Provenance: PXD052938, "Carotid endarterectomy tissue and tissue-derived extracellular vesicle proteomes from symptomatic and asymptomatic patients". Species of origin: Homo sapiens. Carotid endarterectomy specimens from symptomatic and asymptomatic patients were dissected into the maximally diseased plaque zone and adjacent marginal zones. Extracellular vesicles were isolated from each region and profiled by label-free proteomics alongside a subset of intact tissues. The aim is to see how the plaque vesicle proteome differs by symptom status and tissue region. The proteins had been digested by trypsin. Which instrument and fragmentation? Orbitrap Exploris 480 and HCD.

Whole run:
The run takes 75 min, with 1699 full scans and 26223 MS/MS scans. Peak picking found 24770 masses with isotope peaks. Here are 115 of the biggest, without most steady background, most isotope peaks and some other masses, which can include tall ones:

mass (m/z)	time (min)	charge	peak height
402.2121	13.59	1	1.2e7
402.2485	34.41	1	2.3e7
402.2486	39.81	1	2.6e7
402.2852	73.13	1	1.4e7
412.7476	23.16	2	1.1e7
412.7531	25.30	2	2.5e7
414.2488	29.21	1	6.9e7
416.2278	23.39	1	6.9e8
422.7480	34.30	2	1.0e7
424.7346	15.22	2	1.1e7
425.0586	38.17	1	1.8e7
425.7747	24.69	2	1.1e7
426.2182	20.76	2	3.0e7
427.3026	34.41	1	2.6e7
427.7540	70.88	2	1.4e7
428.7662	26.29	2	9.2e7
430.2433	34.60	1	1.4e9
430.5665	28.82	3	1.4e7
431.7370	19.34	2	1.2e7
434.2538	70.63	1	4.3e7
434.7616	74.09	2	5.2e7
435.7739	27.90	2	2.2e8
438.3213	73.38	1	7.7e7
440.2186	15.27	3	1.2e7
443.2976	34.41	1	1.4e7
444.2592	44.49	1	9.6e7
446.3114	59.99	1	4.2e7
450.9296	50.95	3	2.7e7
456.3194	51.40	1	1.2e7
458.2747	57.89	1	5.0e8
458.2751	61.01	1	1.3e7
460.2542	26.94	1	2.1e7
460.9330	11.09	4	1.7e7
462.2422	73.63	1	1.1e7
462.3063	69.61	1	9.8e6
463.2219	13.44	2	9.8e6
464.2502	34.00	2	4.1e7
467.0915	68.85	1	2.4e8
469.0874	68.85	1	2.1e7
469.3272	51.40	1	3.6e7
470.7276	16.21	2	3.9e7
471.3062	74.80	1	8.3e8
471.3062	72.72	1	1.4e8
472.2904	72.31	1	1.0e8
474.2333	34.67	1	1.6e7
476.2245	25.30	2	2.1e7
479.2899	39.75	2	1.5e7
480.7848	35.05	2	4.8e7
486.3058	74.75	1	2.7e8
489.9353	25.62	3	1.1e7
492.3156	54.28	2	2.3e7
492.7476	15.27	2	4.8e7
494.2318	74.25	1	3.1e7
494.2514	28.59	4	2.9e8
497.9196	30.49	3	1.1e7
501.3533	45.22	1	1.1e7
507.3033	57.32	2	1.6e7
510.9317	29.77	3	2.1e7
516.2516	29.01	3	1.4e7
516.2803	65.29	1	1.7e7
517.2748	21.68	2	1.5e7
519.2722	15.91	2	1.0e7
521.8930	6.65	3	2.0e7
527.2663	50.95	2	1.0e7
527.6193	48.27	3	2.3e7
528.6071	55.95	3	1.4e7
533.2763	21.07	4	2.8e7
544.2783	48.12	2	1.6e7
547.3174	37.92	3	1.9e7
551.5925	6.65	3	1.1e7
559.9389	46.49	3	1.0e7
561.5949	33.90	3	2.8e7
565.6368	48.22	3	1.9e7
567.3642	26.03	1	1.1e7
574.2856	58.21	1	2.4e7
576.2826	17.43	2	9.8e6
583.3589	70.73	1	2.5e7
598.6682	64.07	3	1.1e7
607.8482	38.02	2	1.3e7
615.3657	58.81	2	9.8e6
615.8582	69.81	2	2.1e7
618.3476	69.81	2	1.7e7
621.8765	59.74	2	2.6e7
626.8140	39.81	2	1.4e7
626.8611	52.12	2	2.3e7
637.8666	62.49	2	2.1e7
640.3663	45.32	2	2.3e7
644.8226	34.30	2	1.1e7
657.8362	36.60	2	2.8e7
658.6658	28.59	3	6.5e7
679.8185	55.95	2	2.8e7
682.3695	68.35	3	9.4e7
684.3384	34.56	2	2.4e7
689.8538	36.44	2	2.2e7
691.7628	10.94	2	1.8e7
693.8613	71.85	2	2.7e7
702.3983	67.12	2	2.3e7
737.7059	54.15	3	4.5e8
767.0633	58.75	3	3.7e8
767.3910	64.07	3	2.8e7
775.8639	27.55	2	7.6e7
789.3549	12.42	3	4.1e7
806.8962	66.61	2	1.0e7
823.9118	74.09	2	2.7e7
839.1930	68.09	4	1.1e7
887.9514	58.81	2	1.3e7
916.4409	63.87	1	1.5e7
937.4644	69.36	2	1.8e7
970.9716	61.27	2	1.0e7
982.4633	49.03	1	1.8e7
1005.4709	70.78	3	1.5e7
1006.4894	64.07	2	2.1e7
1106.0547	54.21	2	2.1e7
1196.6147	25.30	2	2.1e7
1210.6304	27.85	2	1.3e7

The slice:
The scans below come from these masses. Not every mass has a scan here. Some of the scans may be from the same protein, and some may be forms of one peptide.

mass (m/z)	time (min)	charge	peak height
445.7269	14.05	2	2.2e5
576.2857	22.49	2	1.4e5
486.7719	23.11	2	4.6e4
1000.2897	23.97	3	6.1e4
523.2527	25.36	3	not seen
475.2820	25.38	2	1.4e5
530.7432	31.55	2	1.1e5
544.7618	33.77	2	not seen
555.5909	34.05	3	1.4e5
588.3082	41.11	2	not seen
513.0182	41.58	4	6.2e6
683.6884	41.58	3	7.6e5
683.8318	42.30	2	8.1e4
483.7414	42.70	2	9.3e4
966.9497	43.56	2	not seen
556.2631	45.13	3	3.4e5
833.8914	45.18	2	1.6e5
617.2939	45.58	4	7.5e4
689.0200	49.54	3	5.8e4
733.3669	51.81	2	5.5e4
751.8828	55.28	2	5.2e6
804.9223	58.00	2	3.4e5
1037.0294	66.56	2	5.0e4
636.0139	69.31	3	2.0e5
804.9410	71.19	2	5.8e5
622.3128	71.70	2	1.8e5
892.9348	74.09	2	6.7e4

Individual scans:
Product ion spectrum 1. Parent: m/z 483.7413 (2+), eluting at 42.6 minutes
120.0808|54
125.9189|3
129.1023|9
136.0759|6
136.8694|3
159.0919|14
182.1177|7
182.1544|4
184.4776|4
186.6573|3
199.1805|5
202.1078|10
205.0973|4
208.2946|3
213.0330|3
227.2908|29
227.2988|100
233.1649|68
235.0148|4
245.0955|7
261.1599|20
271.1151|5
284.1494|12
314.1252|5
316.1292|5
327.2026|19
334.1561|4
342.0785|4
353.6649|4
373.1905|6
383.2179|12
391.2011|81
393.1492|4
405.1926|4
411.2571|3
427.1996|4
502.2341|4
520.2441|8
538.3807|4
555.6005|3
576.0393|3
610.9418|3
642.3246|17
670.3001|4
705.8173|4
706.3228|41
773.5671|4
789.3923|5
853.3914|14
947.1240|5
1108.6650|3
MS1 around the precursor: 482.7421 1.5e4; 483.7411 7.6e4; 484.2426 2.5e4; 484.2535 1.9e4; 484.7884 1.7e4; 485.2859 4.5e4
Fragment assignments:
ion	m/z
y3	391.2011
y4	520.2441
y5	706.3228
y5^2	353.6649
y6	853.3914
y6^2	427.1996
b2	261.1599
y1-H2O	129.1023
y3-CH4SO	327.2026
y3-H2O	373.1905
y4-H2O	502.2341
y5-CH4SO	642.3246
y6-CH4SO	789.3923
a2	233.1649
internal PM(+15.99)	245.0955
internal WE	316.1292
internal FW	334.1561
immonium F	120.0808
immonium W	159.0919
Possible identities:
- LFWEPM(+15.99)K (0.65)
- LFWEP(+15.99)MK (0.10)
- something unlisted (0.25)
The doubt is over which residue is modified.

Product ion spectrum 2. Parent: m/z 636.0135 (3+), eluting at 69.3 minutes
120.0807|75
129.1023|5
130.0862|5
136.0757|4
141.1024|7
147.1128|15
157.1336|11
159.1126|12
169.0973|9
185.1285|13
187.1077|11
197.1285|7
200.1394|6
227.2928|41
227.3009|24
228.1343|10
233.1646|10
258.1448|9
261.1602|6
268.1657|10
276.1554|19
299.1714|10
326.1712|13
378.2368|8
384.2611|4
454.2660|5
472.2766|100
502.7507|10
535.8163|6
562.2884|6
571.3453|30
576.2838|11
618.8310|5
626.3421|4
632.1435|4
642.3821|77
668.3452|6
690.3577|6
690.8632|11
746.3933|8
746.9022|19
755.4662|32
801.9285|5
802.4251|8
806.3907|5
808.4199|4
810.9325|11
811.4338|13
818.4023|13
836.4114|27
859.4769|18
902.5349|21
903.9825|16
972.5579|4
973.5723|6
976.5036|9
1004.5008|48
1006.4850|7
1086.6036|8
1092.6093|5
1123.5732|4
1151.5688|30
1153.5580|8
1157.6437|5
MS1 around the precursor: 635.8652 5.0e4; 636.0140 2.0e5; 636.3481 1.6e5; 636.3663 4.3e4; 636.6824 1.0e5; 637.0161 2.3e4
Fragment assignments:
ion	m/z
y1	147.1128
y2	276.1554
y4	472.2766
y5	571.3453
y6	642.3821
y7	755.4662
y7^2	378.2368
y8	902.5349
y9	973.5723
y10^2	535.8163
y13^2	690.3577
y14^2	746.9022
y15^2	810.9325
y17^2	903.9825
b2	187.1077
b8	836.4114
b10	1004.5008
b11	1151.5688
y1-H2O	129.1023
y1-NH3	130.0862
y2-H2O	258.1448
y4-H2O	454.2660
y15-H2O^2	801.9285
y15-NH3^2	802.4251
b2-H2O	169.0973
b3-H2O	268.1657
b8-H2O	818.4023
a2	159.1126
a8	808.4199
a10	976.5036
a11	1123.5732
internal LA-CO	157.1336
internal LA	185.1285
internal VP	197.1285
internal VQ-CO	200.1394
internal VQ	228.1343
internal FL-CO	233.1646
internal FL	261.1602
internal PVE	326.1712
immonium F	120.0807
y13^2 iso1	690.8632
y15^2 iso1	811.4338
Possible identities:
- VSVQLEASPAFLAVPVEK plus a sodium ion in place of a proton (+21.982 Da), site not determined (0.90)

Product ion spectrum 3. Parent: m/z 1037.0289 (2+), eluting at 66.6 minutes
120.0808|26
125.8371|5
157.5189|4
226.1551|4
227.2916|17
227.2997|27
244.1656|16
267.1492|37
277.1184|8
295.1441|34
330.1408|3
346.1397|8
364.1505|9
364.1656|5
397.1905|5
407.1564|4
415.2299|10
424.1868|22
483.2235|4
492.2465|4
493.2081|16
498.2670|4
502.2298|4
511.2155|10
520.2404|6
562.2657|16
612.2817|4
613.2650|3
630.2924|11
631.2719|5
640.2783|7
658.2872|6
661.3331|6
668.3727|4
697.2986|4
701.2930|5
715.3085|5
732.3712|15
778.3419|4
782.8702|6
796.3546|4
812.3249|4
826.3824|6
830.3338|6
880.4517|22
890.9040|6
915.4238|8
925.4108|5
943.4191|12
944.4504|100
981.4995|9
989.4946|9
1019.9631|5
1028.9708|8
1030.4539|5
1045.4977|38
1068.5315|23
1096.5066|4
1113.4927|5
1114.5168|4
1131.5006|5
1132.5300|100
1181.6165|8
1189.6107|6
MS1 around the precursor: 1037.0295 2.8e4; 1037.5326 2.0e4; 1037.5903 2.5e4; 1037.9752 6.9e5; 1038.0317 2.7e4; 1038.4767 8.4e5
Fragment assignments:
ion	m/z
y8	989.4946
y10	1189.6107
b4	330.1408
b13	1181.6165
b6-NH3	483.2235
Possible identities:
- NSAGVAEVGVTVPDTITEWK (0.35)
- something unlisted (0.65)

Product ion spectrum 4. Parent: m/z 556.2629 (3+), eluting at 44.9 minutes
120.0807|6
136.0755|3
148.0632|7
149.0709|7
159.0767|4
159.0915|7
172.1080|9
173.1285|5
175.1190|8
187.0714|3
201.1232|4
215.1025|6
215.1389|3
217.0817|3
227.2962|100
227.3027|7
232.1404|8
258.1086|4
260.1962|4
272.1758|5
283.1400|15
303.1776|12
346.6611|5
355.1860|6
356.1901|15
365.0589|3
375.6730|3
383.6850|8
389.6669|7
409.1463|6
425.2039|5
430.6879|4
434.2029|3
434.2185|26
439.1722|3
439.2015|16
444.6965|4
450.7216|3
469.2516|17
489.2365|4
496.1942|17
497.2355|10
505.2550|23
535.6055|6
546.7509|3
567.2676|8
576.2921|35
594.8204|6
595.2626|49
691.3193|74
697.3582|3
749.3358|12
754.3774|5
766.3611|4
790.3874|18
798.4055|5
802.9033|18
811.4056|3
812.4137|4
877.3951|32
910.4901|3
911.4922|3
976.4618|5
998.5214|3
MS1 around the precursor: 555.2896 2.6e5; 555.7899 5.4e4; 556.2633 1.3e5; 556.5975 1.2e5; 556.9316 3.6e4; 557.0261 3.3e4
Fragment assignments:
ion	m/z
y1	175.1190
y2	232.1404
y3	303.1776
y4	434.2185
y5	505.2550
y6	576.2921
y7	691.3193
y8	790.3874
b3	439.1722
b4	496.1942
b5	595.2626
b6^2	346.6611
b7	749.3358
b8	877.3951
b8^2	439.2015
b9	976.4618
y9-H2O^2	450.7216
b8-NH3^2	430.6879
a5	567.2676
internal DA-CO	159.0767
internal DA	187.0714
internal VD	215.1025
internal DAA	258.1086
internal PGQ	283.1400
internal PGQVD	497.2355
immonium W	159.0915
Possible identities:
- DWHGVPGQVDAAMAGR (0.99)

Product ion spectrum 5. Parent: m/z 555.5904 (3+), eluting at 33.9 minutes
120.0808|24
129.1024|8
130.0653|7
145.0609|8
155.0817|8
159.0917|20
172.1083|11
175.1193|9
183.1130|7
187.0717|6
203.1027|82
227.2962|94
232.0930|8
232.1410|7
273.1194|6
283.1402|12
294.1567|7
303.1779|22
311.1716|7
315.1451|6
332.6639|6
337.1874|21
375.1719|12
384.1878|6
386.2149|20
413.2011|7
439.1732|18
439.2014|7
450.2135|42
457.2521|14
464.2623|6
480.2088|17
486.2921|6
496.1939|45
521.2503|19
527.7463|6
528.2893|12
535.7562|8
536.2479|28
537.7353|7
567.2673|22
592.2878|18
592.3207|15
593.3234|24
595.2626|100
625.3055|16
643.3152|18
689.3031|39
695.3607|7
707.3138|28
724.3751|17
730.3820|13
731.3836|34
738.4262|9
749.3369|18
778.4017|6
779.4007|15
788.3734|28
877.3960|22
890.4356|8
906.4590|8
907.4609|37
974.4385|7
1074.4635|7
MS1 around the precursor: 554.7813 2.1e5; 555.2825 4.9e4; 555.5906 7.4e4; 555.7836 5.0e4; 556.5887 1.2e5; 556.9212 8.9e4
Compared with scan 4, the neutral mass is about 2.02 Da lighter. Shared peaks include that scan's b4, b5, b7, b8, b8^2, y1, y2 and y3. Moved by the same mass: that scan's y7 to 689.3031, y8 to 788.3734.
Fragment assignments:
ion	m/z
y1	175.1193
y2	232.1410
y3	303.1779
y4	450.2135
y5	521.2503
y6	592.2878
y7	689.3031
y8	788.3734
y11^2	535.7562
b3	439.1732
b4	496.1939
b5	595.2626
b7	749.3369
b7^2	375.1719
b8	877.3960
b8^2	439.2014
y4-CH4SO	386.2149
y5-CH4SO	457.2521
y6-CH4SO	528.2893
y7-CH4SO	625.3055
y8-CH4SO	724.3751
a5	567.2673
internal PGQ	283.1402
internal HGV	294.1567
internal GVPG	311.1716
immonium W	159.0917
Possible identities:
- DWHGVPGQVD(-18.01)AAM(+15.99)AGR (0.90)

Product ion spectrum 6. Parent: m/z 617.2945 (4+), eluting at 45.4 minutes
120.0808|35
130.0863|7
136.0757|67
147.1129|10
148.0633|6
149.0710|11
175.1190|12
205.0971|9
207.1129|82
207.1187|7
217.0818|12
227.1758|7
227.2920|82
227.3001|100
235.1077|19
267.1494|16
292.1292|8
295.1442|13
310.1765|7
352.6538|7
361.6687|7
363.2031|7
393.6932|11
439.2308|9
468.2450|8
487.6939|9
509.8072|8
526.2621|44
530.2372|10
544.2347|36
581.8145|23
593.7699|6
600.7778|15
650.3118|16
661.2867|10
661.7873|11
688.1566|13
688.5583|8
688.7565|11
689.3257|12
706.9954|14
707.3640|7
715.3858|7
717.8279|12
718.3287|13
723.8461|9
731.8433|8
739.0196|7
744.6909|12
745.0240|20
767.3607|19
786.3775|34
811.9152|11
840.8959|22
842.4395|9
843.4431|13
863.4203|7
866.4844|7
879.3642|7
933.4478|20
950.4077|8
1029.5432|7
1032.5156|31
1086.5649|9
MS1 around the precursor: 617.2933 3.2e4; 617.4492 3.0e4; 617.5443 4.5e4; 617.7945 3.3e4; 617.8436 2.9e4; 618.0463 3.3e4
Fragment assignments:
ion	m/z
y1	175.1190
y3	439.2308
y4	526.2621
y5	689.3257
y6	786.3775
y6^2	393.6932
y7	933.4478
y8	1032.5156
y17^3	706.9954
y18^3	744.6909
b2	235.1077
b11^2	661.2867
b12^2	717.8279
b13^2	767.3607
b14^2	840.8959
a2	207.1129
immonium F	120.0808
immonium Y	136.0757
b11^2 iso1	661.7873
b12^2 iso1	718.3287
y18^3 iso1	745.0240
Possible identities:
- AYISM(+15.99)HSYSQHIVFPYSYTR (0.99)

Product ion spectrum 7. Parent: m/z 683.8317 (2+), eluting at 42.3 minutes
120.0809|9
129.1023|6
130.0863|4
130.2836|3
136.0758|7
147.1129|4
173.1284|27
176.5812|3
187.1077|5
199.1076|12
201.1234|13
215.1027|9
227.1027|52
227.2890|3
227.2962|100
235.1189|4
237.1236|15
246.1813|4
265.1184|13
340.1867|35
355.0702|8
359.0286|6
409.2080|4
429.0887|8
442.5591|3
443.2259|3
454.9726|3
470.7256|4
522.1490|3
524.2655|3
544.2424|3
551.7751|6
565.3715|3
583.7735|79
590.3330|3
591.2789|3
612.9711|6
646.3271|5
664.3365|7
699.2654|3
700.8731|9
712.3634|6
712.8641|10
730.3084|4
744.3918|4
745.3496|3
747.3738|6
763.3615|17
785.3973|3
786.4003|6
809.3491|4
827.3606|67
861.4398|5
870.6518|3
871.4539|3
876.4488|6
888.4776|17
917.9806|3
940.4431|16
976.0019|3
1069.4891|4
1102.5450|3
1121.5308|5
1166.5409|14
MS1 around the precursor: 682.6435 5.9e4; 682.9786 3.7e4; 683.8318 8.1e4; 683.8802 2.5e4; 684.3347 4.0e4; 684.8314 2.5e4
Fragment assignments:
ion	m/z
y1	147.1129
y4	544.2424
y6	730.3084
y7	827.3606
y8	940.4431
y8^2	470.7256
y9	1069.4891
y10	1166.5409
y10^2	583.7735
b2	201.1234
y1-H2O	129.1023
y1-NH3	130.0863
y7-CH4SO	763.3615
y7-H2O	809.3491
y8-CH4SO	876.4488
y10-CH4SO	1102.5450
y10-CH4SO^2	551.7751
b4-H2O	409.2080
a2	173.1284
internal LPE	340.1867
immonium Y	136.0758
Possible identities:
- SLPELPGEYSM(+15.99)K (0.99)

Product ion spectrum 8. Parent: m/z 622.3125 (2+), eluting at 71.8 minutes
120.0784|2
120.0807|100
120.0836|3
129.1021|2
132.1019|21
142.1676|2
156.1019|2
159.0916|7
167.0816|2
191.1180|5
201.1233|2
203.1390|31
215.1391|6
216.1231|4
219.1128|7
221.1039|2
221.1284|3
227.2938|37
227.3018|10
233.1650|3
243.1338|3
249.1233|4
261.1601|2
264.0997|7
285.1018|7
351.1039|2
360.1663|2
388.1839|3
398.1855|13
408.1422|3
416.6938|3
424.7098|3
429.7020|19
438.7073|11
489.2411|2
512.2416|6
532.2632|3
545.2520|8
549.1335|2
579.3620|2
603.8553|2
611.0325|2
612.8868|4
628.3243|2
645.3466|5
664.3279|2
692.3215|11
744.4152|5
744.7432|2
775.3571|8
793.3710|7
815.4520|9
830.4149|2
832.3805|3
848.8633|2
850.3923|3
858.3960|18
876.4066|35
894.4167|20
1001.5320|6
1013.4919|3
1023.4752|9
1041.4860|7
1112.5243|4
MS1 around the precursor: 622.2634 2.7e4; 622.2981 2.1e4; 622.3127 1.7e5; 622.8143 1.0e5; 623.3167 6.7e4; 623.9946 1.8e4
Fragment assignments:
ion	m/z
y1	132.1019
y2	203.1390
b2	285.1018
b3	398.1855
b4	545.2520
b5	692.3215
b6	793.3710
b7	894.4167
b8	1041.4860
b9	1112.5243
b2-CH4SO	221.1039
b5-CH4SO	628.3243
b6-H2O	775.3571
b6-H2O^2	388.1839
b7-CH4SO	830.4149
b7-H2O	876.4066
b7-H2O^2	438.7073
b8-H2O	1023.4752
b8-H2O^2	512.2416
a5	664.3279
a8	1013.4919
internal FA-CO	191.1180
internal FA	219.1128
internal FT-CO	221.1284
internal IF-CO	233.1650
internal FT	249.1233
internal IF	261.1601
immonium F	120.0807
Possible identities:
- M(+15.99)HIFFTTFAL (0.99)
Further peaks fit a co-eluting peptide: ELWAVLNGWR, charge 2, m/z 622.33; its peaks: b2 243.1338, y4 532.2632, y5 645.3466, y6 744.4152, y7 815.4520, y8 1001.5320

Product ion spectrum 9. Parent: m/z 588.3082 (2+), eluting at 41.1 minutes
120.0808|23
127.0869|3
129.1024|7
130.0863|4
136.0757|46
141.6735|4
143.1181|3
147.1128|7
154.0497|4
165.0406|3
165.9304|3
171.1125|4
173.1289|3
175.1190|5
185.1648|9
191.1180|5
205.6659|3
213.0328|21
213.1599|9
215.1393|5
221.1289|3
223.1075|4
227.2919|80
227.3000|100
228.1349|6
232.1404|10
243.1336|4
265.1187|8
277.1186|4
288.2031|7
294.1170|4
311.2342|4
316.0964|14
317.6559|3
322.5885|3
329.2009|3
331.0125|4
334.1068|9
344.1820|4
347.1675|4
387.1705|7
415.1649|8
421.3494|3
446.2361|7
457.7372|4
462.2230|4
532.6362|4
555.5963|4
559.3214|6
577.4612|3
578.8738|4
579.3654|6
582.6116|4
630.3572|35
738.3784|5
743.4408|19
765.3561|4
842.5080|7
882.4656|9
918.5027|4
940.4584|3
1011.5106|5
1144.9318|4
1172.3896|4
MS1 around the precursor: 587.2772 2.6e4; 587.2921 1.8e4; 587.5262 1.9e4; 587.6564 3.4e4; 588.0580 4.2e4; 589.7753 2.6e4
Fragment assignments:
ion	m/z
y1	175.1190
y2	232.1404
y3	347.1675
y4	446.2361
y5	559.3214
y6	630.3572
y7	743.4408
y8	842.5080
b3	334.1068
b3-H2O	316.0964
b4-H2O	415.1649
Possible identities:
- EGM(+15.99)VIALVDGR (0.99)

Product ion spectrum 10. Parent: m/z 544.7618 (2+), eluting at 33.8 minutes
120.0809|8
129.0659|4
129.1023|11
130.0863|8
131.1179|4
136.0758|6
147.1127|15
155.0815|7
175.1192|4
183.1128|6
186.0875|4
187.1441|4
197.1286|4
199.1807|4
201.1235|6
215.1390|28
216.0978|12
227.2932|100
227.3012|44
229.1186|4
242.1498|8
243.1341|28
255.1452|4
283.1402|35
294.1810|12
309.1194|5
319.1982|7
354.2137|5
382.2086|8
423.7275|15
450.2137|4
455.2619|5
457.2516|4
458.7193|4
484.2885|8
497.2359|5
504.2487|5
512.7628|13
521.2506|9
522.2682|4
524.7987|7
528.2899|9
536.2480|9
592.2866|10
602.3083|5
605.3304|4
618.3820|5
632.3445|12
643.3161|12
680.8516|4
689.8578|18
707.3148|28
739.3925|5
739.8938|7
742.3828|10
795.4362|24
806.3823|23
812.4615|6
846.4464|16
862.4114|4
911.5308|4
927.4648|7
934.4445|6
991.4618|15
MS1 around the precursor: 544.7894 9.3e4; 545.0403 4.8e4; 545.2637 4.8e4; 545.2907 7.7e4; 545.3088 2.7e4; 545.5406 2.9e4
Relative to scan 5, the neutral mass is about 576.24 Da lighter. Shared peaks include scan 5's y1, y4, y5 and y6.
Fragment assignments:
ion	m/z
y1	175.1192
y4	450.2137
y5	521.2506
y6	592.2866
y7	707.3148
y8	806.3823
y9	934.4445
y10	991.4618
b2	155.0815
b3	283.1402
b4	382.2086
b5	497.2359
y5-CH4SO	457.2516
y6-CH4SO	528.2899
y7-CH4SO	643.3161
y8-CH4SO	742.3828
y9-H2O^2	458.7193
y10-CH4SO	927.4648
a3	255.1452
a4	354.2137
prec-CH4SO^2	512.7628
prec-NH3^2	536.2480
Possible identities:
- PGQVDAAM(+15.99)AGR (0.99)

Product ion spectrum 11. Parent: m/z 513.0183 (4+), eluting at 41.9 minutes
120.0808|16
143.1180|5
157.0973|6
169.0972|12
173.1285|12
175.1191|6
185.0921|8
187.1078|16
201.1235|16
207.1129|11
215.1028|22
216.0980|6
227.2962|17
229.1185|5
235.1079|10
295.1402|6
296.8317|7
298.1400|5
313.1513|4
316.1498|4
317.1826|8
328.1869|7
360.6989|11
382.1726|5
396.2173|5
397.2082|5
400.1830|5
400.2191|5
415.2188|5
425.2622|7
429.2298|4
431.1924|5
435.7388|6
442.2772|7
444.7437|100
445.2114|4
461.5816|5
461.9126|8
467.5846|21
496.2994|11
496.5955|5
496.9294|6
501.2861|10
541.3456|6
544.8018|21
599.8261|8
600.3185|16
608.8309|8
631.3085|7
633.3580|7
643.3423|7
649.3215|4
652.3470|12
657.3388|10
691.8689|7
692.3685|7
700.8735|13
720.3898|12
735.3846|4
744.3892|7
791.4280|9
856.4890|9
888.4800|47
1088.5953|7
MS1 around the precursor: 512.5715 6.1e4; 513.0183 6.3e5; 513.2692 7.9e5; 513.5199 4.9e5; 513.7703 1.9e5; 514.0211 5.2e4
Fragment assignments:
ion	m/z
y1	175.1191
y3	425.2622
y4	496.2994
y5	633.3580
y5^2	317.1826
y6	720.3898
y6^2	360.6989
y7	791.4280
y7^2	396.2173
y8	888.4800
y8^2	444.7437
y8^3	296.8317
y9^2	501.2861
y10	1088.5953
y10^2	544.8018
y11^2	608.8309
y12^2	652.3470
y13^2	700.8735
y13^3	467.5846
y14^2	744.3892
y14^3	496.5955
b2	215.1028
b3	328.1869
b4	415.2188
b6	649.3215
y8-H2O^2	435.7388
y11-H2O^2	599.8261
y11-NH3^2	600.3185
y12-H2O^2	643.3423
y13-H2O^2	691.8689
y14-H2O^2	735.3846
b4-H2O	397.2082
b6-H2O	631.3085
a2	187.1078
internal SP-CO	157.0973
internal PA	169.0972
internal LS-CO	173.1285
internal SP	185.0921
internal LS	201.1235
internal SF-CO	207.1129
internal SQ	216.0980
internal DL	229.1185
internal SF	235.1079
internal PSQ-H2O	295.1402
internal DLS-H2O	298.1400
internal PSQ	313.1513
internal DLS	316.1498
internal SPSQ	400.1830
immonium F	120.0808
y14^3 iso1	496.9294
y13-H2O^2 iso1	692.3685
Possible identities:
- VDLSFSPSQSLPASHAHLR (0.99)

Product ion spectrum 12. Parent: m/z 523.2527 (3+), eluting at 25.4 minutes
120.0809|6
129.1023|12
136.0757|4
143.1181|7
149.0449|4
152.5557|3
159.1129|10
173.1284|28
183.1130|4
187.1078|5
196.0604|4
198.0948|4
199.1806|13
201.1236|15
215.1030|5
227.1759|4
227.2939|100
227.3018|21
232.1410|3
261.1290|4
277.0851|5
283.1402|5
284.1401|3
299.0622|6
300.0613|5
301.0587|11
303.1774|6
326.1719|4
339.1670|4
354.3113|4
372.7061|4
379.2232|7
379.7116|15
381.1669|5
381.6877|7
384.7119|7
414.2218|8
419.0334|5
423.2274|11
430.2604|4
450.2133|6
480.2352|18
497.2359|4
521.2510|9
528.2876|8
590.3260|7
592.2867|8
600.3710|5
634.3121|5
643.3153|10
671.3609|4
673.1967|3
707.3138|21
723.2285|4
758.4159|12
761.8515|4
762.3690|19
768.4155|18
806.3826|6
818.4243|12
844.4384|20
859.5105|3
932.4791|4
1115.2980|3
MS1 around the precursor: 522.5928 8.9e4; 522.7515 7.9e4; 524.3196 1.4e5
Compared with scan 10, the neutral mass is about 479.23 Da heavier. Recurring here: scan 10's y4, y5, y6, y7 and y8. Shifted by that mass: that scan's b2 to 634.3121 (b6 here), b3 to 762.3690 (b7 here).
Fragment assignments:
ion	m/z
y2	232.1410
y3	303.1774
y4	450.2133
y5	521.2510
y5^2	261.1290
y6	592.2867
y7	707.3138
y8	806.3826
b3	381.1669
b4	480.2352
b6	634.3121
b7	762.3690
b7^2	381.6877
y6-CH4SO	528.2876
y7-CH4SO	643.3153
Possible identities:
- WHGVPGQVDAAM(+15.99)AGR (0.99)

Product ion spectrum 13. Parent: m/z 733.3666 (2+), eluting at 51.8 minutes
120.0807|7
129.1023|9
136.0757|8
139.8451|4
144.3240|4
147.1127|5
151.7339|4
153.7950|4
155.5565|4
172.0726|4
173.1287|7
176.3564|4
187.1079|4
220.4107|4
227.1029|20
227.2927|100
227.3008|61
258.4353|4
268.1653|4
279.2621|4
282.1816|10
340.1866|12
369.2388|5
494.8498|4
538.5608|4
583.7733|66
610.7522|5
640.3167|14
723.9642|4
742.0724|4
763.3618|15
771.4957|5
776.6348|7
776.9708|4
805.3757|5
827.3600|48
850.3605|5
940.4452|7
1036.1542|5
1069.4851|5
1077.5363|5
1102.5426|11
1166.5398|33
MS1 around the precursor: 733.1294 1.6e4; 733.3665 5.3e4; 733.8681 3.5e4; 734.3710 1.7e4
Against scan 7, this peptide measures about 99.07 Da heavier. Shared peaks include that scan's y1, y7, y8, y9, y10 and y10^2.
Fragment assignments:
ion	m/z
y1	147.1127
y7	827.3600
y8	940.4452
y9	1069.4851
y10	1166.5398
y10^2	583.7733
y11^2	640.3167
b2	187.1079
y1-H2O	129.1023
b3-H2O	282.1816
internal LPE	340.1866
immonium Y	136.0757
Possible identities:
- VSLPELP(+15.99)GEYSMK (0.70)
- VSLPELPGEYSM(+15.99)K (0.30)
The doubt is over which residue is modified.

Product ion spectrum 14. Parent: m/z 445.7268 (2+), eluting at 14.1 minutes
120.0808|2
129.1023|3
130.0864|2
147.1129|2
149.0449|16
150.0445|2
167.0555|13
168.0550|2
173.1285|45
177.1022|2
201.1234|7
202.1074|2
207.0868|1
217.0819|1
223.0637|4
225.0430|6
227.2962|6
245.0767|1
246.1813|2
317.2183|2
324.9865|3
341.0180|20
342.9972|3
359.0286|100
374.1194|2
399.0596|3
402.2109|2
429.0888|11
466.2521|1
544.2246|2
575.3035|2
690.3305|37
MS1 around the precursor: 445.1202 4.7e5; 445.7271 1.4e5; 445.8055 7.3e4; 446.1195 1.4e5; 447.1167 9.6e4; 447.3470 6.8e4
Fragment assignments:
ion	m/z
y1	147.1129
y2	246.1813
y3	317.2183
y5	575.3035
y6	690.3305
y7^2	402.2109
b2	201.1234
y1-H2O	129.1023
y1-NH3	130.0864
a2	173.1285
internal N(+0.98)EE	374.1194
Possible identities:
- SLN(+0.98)EEAVK (0.99)

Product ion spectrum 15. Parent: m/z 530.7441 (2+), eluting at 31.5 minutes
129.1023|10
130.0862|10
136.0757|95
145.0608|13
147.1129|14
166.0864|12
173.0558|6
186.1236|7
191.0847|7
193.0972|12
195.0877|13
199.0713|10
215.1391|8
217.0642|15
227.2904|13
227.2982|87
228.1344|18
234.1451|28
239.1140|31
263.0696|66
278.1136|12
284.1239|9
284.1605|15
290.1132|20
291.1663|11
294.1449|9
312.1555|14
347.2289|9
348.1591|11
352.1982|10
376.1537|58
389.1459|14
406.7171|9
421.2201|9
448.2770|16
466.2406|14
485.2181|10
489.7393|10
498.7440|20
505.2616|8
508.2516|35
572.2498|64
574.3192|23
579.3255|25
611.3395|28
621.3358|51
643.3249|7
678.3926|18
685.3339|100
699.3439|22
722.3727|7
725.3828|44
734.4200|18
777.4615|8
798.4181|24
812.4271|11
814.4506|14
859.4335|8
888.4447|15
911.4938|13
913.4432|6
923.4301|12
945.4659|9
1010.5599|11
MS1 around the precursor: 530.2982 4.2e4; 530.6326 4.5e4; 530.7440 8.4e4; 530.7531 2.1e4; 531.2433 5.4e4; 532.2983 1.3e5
Fragment assignments:
ion	m/z
y3	485.2181
y4	572.2498
y5	685.3339
y6	798.4181
y7	913.4432
b2	263.0696
b3	376.1537
y3-CH4SO	421.2201
y4-CH4SO	508.2516
y4-NH3^2	278.1136
y5-CH4SO	621.3358
y6-CH4SO	734.4200
b2-CH4SO	199.0713
b3-CH4SO	312.1555
a3	348.1591
prec-CH4SO^2	498.7440
immonium Y	136.0757
Possible identities:
- M(+15.99)DILSYM(+15.99)R (0.99)
Further peaks fit a co-eluting peptide: DGYNYTLSK, charge 2, m/z 530.75; its peaks: y1 147.1129, b2 173.0558, y2 234.1451, y3 347.2289, y4 448.2770, y5 611.3395, y6 725.3828, y7 888.4447, y8 945.4659

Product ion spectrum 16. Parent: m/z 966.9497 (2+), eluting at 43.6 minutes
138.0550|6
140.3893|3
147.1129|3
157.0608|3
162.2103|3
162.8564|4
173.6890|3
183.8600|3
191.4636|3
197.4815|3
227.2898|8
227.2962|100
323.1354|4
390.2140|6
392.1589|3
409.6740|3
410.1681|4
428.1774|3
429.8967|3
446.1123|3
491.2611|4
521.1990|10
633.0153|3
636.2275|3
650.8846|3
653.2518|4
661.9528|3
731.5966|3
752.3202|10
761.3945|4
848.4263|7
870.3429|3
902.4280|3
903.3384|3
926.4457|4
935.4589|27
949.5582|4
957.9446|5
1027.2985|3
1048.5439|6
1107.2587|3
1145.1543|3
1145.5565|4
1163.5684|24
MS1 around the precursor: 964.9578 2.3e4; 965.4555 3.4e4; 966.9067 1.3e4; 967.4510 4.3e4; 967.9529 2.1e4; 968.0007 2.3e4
Fragment assignments:
ion	m/z
y1	147.1129
y3	390.2140
y4	491.2611
y8	761.3945
y9	848.4263
y10	935.4589
y11	1048.5439
y12	1163.5684
y18^2	902.4280
b4	428.1774
y12-H2O	1145.5565
b3-H2O	323.1354
b4-H2O	410.1681
b6-H2O	653.2518
b7-H2O	752.3202
prec-H2O^2	957.9446
Possible identities:
- EPNSENVDISSGGGVTGWK (0.99)

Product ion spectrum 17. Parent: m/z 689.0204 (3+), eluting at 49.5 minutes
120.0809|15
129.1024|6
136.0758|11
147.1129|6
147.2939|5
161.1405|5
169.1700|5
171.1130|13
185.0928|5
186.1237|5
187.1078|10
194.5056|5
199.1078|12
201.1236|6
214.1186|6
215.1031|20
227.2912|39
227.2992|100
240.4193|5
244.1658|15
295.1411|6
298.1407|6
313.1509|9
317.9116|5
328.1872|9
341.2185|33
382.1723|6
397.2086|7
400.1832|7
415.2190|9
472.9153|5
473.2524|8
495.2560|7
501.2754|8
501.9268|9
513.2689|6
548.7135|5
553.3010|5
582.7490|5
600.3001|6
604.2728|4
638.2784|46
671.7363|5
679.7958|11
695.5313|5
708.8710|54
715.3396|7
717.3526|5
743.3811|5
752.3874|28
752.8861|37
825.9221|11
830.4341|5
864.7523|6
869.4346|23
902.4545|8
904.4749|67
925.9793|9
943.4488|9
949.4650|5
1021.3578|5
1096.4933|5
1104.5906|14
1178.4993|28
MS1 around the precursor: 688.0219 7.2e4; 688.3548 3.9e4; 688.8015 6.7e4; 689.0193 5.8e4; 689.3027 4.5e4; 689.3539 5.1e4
Fragment assignments:
ion	m/z
y8	904.4749
y10	1104.5906
y13^2	708.8710
y14^2	752.3874
y15^2	825.9221
y16^2	869.4346
y17^2	925.9793
b2	215.1031
b3	328.1872
b4	415.2190
y14-H2O^2	743.3811
b4-H2O	397.2086
b9-H2O	943.4488
a2	187.1078
internal PSQ-H2O	295.1411
internal PSQ	313.1509
internal SPSQ	400.1832
internal PSQSL	513.2689
immonium F	120.0809
y14^2 iso1	752.8861
Possible identities:
- VDLSFSPSQSLP(+15.99)ASHAHLR (0.35)
- something unlisted (0.65)

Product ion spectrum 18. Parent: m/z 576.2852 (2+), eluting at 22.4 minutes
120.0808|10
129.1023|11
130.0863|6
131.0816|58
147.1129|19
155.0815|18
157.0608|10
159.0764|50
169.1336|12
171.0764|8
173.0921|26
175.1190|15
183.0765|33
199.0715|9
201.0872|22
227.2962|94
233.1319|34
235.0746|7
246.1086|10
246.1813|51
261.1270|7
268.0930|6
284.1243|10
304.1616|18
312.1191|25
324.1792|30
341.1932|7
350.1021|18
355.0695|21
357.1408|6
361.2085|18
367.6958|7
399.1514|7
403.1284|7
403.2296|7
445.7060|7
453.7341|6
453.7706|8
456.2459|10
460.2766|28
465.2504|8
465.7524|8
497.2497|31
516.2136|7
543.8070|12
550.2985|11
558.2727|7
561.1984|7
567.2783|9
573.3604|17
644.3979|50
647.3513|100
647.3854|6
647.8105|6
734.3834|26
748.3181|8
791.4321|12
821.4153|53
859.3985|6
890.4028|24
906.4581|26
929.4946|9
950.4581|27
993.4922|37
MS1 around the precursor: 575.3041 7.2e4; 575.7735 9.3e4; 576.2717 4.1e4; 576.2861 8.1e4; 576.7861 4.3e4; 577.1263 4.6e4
Fragment assignments:
ion	m/z
y1	147.1129
y2	246.1813
y3	361.2085
y4	460.2766
y5	573.3604
y6	644.3979
y7	791.4321
y8	906.4581
y8^2	453.7341
y9	993.4922
y9^2	497.2497
b2	159.0764
b3	246.1086
y1-H2O	129.1023
y1-NH3	130.0863
y9-CH4SO	929.4946
y9-CH4SO^2	465.2504
b6-H2O	561.1984
a2	131.0816
prec-H2O^2	567.2783
internal SN(+0.98)M(+15.99)	350.1021
y9-CH4SO^2 iso1	465.7524
Possible identities:
- SASN(+0.98)M(+15.99)AIVDVK (0.99)

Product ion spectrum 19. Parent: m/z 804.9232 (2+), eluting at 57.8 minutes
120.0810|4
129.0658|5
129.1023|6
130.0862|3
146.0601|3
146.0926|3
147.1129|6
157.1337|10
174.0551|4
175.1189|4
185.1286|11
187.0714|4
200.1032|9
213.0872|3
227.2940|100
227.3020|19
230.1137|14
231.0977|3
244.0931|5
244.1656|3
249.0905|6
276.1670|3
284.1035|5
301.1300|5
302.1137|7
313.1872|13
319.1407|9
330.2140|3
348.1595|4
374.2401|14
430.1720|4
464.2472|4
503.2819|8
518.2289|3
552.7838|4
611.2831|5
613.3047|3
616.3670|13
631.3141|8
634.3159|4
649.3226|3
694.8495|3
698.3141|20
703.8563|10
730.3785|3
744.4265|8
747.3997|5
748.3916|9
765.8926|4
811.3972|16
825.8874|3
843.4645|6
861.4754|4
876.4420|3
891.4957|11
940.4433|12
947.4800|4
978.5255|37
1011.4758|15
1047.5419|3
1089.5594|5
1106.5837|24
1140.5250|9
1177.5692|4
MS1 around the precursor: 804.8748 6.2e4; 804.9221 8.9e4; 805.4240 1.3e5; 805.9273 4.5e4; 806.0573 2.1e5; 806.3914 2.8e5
Fragment assignments:
ion	m/z
y1	147.1129
y4	374.2401
y5	503.2819
y6	616.3670
y7	744.4265
y8	891.4957
y9	978.5255
b2	185.1286
b3	313.1872
b5	631.3141
y1-H2O	129.1023
y1-NH3	130.0862
y10-NH3	1089.5594
y12-H2O^2	703.8563
b5-H2O	613.3047
a2	157.1337
internal EGG	244.0931
immonium F	120.0810
Possible identities:
- IAQW(+3.99)QSFQLEGGLK (0.90)

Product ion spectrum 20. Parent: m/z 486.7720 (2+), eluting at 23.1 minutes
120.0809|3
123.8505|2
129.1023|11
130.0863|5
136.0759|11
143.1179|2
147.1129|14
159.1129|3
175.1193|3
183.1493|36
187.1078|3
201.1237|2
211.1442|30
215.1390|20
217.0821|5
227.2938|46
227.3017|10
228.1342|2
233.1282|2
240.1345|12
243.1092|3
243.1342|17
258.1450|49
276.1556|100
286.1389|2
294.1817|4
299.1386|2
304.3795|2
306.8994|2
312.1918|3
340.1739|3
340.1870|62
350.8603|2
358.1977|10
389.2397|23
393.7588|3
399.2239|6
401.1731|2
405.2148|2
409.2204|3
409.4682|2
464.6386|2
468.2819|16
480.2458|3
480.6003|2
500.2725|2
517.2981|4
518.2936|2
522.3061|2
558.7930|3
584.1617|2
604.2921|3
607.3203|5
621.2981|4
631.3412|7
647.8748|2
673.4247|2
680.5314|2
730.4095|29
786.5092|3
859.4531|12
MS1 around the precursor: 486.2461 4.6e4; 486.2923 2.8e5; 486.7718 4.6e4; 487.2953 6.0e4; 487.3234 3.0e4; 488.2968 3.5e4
Fragment assignments:
ion	m/z
y1	147.1129
y2	276.1556
y3	389.2397
y4	517.2981
y5	631.3412
y6	730.4095
y7	859.4531
b2	243.1342
y1-H2O	129.1023
y1-NH3	130.0863
y2-H2O	258.1450
y4-NH3	500.2725
a2	215.1390
internal NQ	243.1092
Possible identities:
- LEVNQLEK (0.99)

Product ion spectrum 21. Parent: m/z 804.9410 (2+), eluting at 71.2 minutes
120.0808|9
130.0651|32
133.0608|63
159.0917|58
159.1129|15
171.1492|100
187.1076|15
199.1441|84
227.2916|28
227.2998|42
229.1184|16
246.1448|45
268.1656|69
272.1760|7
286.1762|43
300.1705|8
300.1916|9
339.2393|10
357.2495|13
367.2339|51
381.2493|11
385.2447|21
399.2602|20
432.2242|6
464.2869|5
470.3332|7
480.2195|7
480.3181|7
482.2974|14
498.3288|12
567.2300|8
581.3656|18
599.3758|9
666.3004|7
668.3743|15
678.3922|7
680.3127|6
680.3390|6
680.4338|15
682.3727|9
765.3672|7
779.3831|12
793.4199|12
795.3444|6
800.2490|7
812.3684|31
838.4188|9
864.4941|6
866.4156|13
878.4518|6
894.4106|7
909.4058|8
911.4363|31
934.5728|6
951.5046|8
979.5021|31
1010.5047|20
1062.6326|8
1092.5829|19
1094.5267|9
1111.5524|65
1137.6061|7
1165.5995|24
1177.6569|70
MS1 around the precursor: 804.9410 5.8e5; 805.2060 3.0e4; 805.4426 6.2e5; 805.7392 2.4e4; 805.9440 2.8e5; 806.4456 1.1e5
Fragment assignments:
ion	m/z
y1	133.0608
y2	246.1448
y3	432.2242
y6	812.3684
y7	911.4363
y8	1010.5047
y9	1111.5524
b2	199.1441
b3	286.1762
b4	385.2447
b5	498.3288
b6	599.3758
b9	934.5728
b10	1062.6326
b11	1177.6569
b12^2	682.3727
y2-NH3	229.1184
y6-NH3	795.3444
y7-NH3	894.4106
y9-NH3	1094.5267
b3-H2O	268.1656
b4-H2O	367.2339
b5-H2O	480.3181
b6-H2O	581.3656
b7-H2O	680.4338
a2	171.1492
a4	357.2495
a5	470.3332
internal VS-CO	159.1129
internal VS	187.1076
internal WL-CO	272.1760
internal WL	300.1705
internal SVL	300.1916
internal VSVL	399.2602
internal VHQD	480.2195
internal HQDW	567.2300
immonium W	159.0917
Possible identities:
- VVSVLTVVHQDWLN (0.99)

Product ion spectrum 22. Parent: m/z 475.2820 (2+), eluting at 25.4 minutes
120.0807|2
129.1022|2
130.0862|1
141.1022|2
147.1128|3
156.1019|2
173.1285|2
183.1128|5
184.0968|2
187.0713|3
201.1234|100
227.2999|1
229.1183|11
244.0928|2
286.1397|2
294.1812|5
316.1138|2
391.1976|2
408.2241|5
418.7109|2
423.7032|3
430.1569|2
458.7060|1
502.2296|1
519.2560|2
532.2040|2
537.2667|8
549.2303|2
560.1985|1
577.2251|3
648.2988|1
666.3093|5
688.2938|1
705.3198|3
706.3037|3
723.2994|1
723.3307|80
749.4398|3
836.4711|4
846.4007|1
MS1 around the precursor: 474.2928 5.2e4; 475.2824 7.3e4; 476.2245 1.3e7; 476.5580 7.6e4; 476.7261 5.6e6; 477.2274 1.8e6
Fragment assignments:
ion	m/z
y1	147.1128
y7	749.4398
y8	836.4711
b2	201.1234
y1-H2O	129.1022
y1-NH3	130.0862
b2-H2O	183.1128
a2	173.1285
Possible identities:
- LSSTLTLSK (0.45)
- something unlisted (0.55)

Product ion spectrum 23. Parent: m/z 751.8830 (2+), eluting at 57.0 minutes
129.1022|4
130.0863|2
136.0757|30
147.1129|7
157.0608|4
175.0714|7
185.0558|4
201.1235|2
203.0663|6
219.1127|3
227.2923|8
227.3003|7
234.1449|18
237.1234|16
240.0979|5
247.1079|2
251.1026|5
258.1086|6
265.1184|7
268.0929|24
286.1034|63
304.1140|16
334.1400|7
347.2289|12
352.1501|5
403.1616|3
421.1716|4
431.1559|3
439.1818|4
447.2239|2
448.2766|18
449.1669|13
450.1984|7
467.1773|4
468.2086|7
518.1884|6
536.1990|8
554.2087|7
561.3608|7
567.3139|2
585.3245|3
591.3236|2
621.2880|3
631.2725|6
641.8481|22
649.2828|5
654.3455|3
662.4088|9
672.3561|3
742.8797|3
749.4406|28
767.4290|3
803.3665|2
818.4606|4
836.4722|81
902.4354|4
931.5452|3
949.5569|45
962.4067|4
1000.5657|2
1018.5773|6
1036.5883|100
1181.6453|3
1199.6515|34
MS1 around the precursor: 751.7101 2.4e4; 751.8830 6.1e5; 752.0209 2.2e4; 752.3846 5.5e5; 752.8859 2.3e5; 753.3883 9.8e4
Fragment assignments:
ion	m/z
y1	147.1129
y2	234.1449
y3	347.2289
y4	448.2766
y5	561.3608
y6	662.4088
y7	749.4406
y8	836.4722
y9	949.5569
y10	1036.5883
y11	1199.6515
b2	203.0663
b3	304.1140
b4	467.1773
b5	554.2087
y1-H2O	129.1022
y1-NH3	130.0863
y8-H2O	818.4606
y9-H2O	931.5452
y10-H2O	1018.5773
y11-H2O	1181.6453
y11-H2O^2	591.3236
y12-H2O^2	641.8481
b2-H2O	185.0558
b3-H2O	286.1034
b4-H2O	449.1669
b5-H2O	536.1990
b6-H2O	649.2828
a2	175.0714
a4	439.1818
prec-H2O^2	742.8797
internal SL	201.1235
internal TY-CO	237.1234
internal TY-H2O	247.1079
internal YS	251.1026
internal TY	265.1184
internal STY-H2O	334.1400
internal STY	352.1501
immonium Y	136.0757
Possible identities:
- DSTYSLSSTLTLSK (0.99)

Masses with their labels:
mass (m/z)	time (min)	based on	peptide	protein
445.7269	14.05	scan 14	SLN(+0.98)EEAVK	A2M
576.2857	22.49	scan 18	SASN(+0.98)M(+15.99)AIVDVK	A2M
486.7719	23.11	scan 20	LEVNQLEK	LUM
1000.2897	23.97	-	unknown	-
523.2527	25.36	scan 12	WHGVPGQVDAAM(+15.99)AGR	VTN
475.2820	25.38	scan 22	LSSTLTLSK (only a guess)	Immunoglobulin kappa light chain (P0DOX7) (or a close relative), if the peptide is right
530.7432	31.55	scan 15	M(+15.99)DILSYM(+15.99)R	GPX3
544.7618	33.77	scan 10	PGQVDAAM(+15.99)AGR	VTN
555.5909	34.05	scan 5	DWHGVPGQVD(-18.01)AAM(+15.99)AGR	VTN
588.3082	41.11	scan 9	EGM(+15.99)VIALVDGR	FAP
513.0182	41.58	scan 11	VDLSFSPSQSLPASHAHLR	A2M
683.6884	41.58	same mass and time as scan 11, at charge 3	VDLSFSPSQSLPASHAHLR	A2M
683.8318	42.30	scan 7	SLPELPGEYSM(+15.99)K	A2M
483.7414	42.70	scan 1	LFWEPM(+15.99)K (uncertain)	GPX3 (or a close relative), if the peptide is right
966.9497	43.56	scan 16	EPNSENVDISSGGGVTGWK	RAB10
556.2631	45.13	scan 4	DWHGVPGQVDAAMAGR	VTN
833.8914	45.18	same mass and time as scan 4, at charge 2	DWHGVPGQVDAAMAGR	VTN
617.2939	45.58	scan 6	AYISM(+15.99)HSYSQHIVFPYSYTR	CPB2
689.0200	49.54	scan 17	VDLSFSPSQSLP(+15.99)ASHAHLR (only a guess)	A2M, if the peptide is right
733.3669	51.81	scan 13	VSLPELP(+15.99)GEYSMK (site uncertain)	A2M
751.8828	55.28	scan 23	DSTYSLSSTLTLSK	Immunoglobulin kappa light chain (P0DOX7) (or a close relative)
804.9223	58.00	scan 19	IAQW(+3.99)QSFQLEGGLK	A2M
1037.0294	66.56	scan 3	NSAGVAEVGVTVPDTITEWK (only a guess)	A2M, if the peptide is right
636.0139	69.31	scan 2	VSVQLEASPAFLAVPVEK plus a sodium ion in place of a proton (+21.982 Da), site not determined	A2M
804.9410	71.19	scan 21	VVSVLTVVHQDWLN	IGHG2
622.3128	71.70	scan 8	M(+15.99)HIFFTTFAL	FBLN2
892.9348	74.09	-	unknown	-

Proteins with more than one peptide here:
- Scans 2, 7, 11, 13, 14, 18 and 19: 7 peptides of Alpha-2-macroglobulin (A2M, P01023). These scans cover residues 175-188, 568-586, 824-841, 1169-1176, 1303-1315 and 1374-1384 of its 1474 residues. Scans 3 and 17 may belong here too.
- Scans 4, 5, 10 and 12: 3 peptides of Vitronectin (VTN, P04004). These scans cover residues 338-353 of its 478 residues.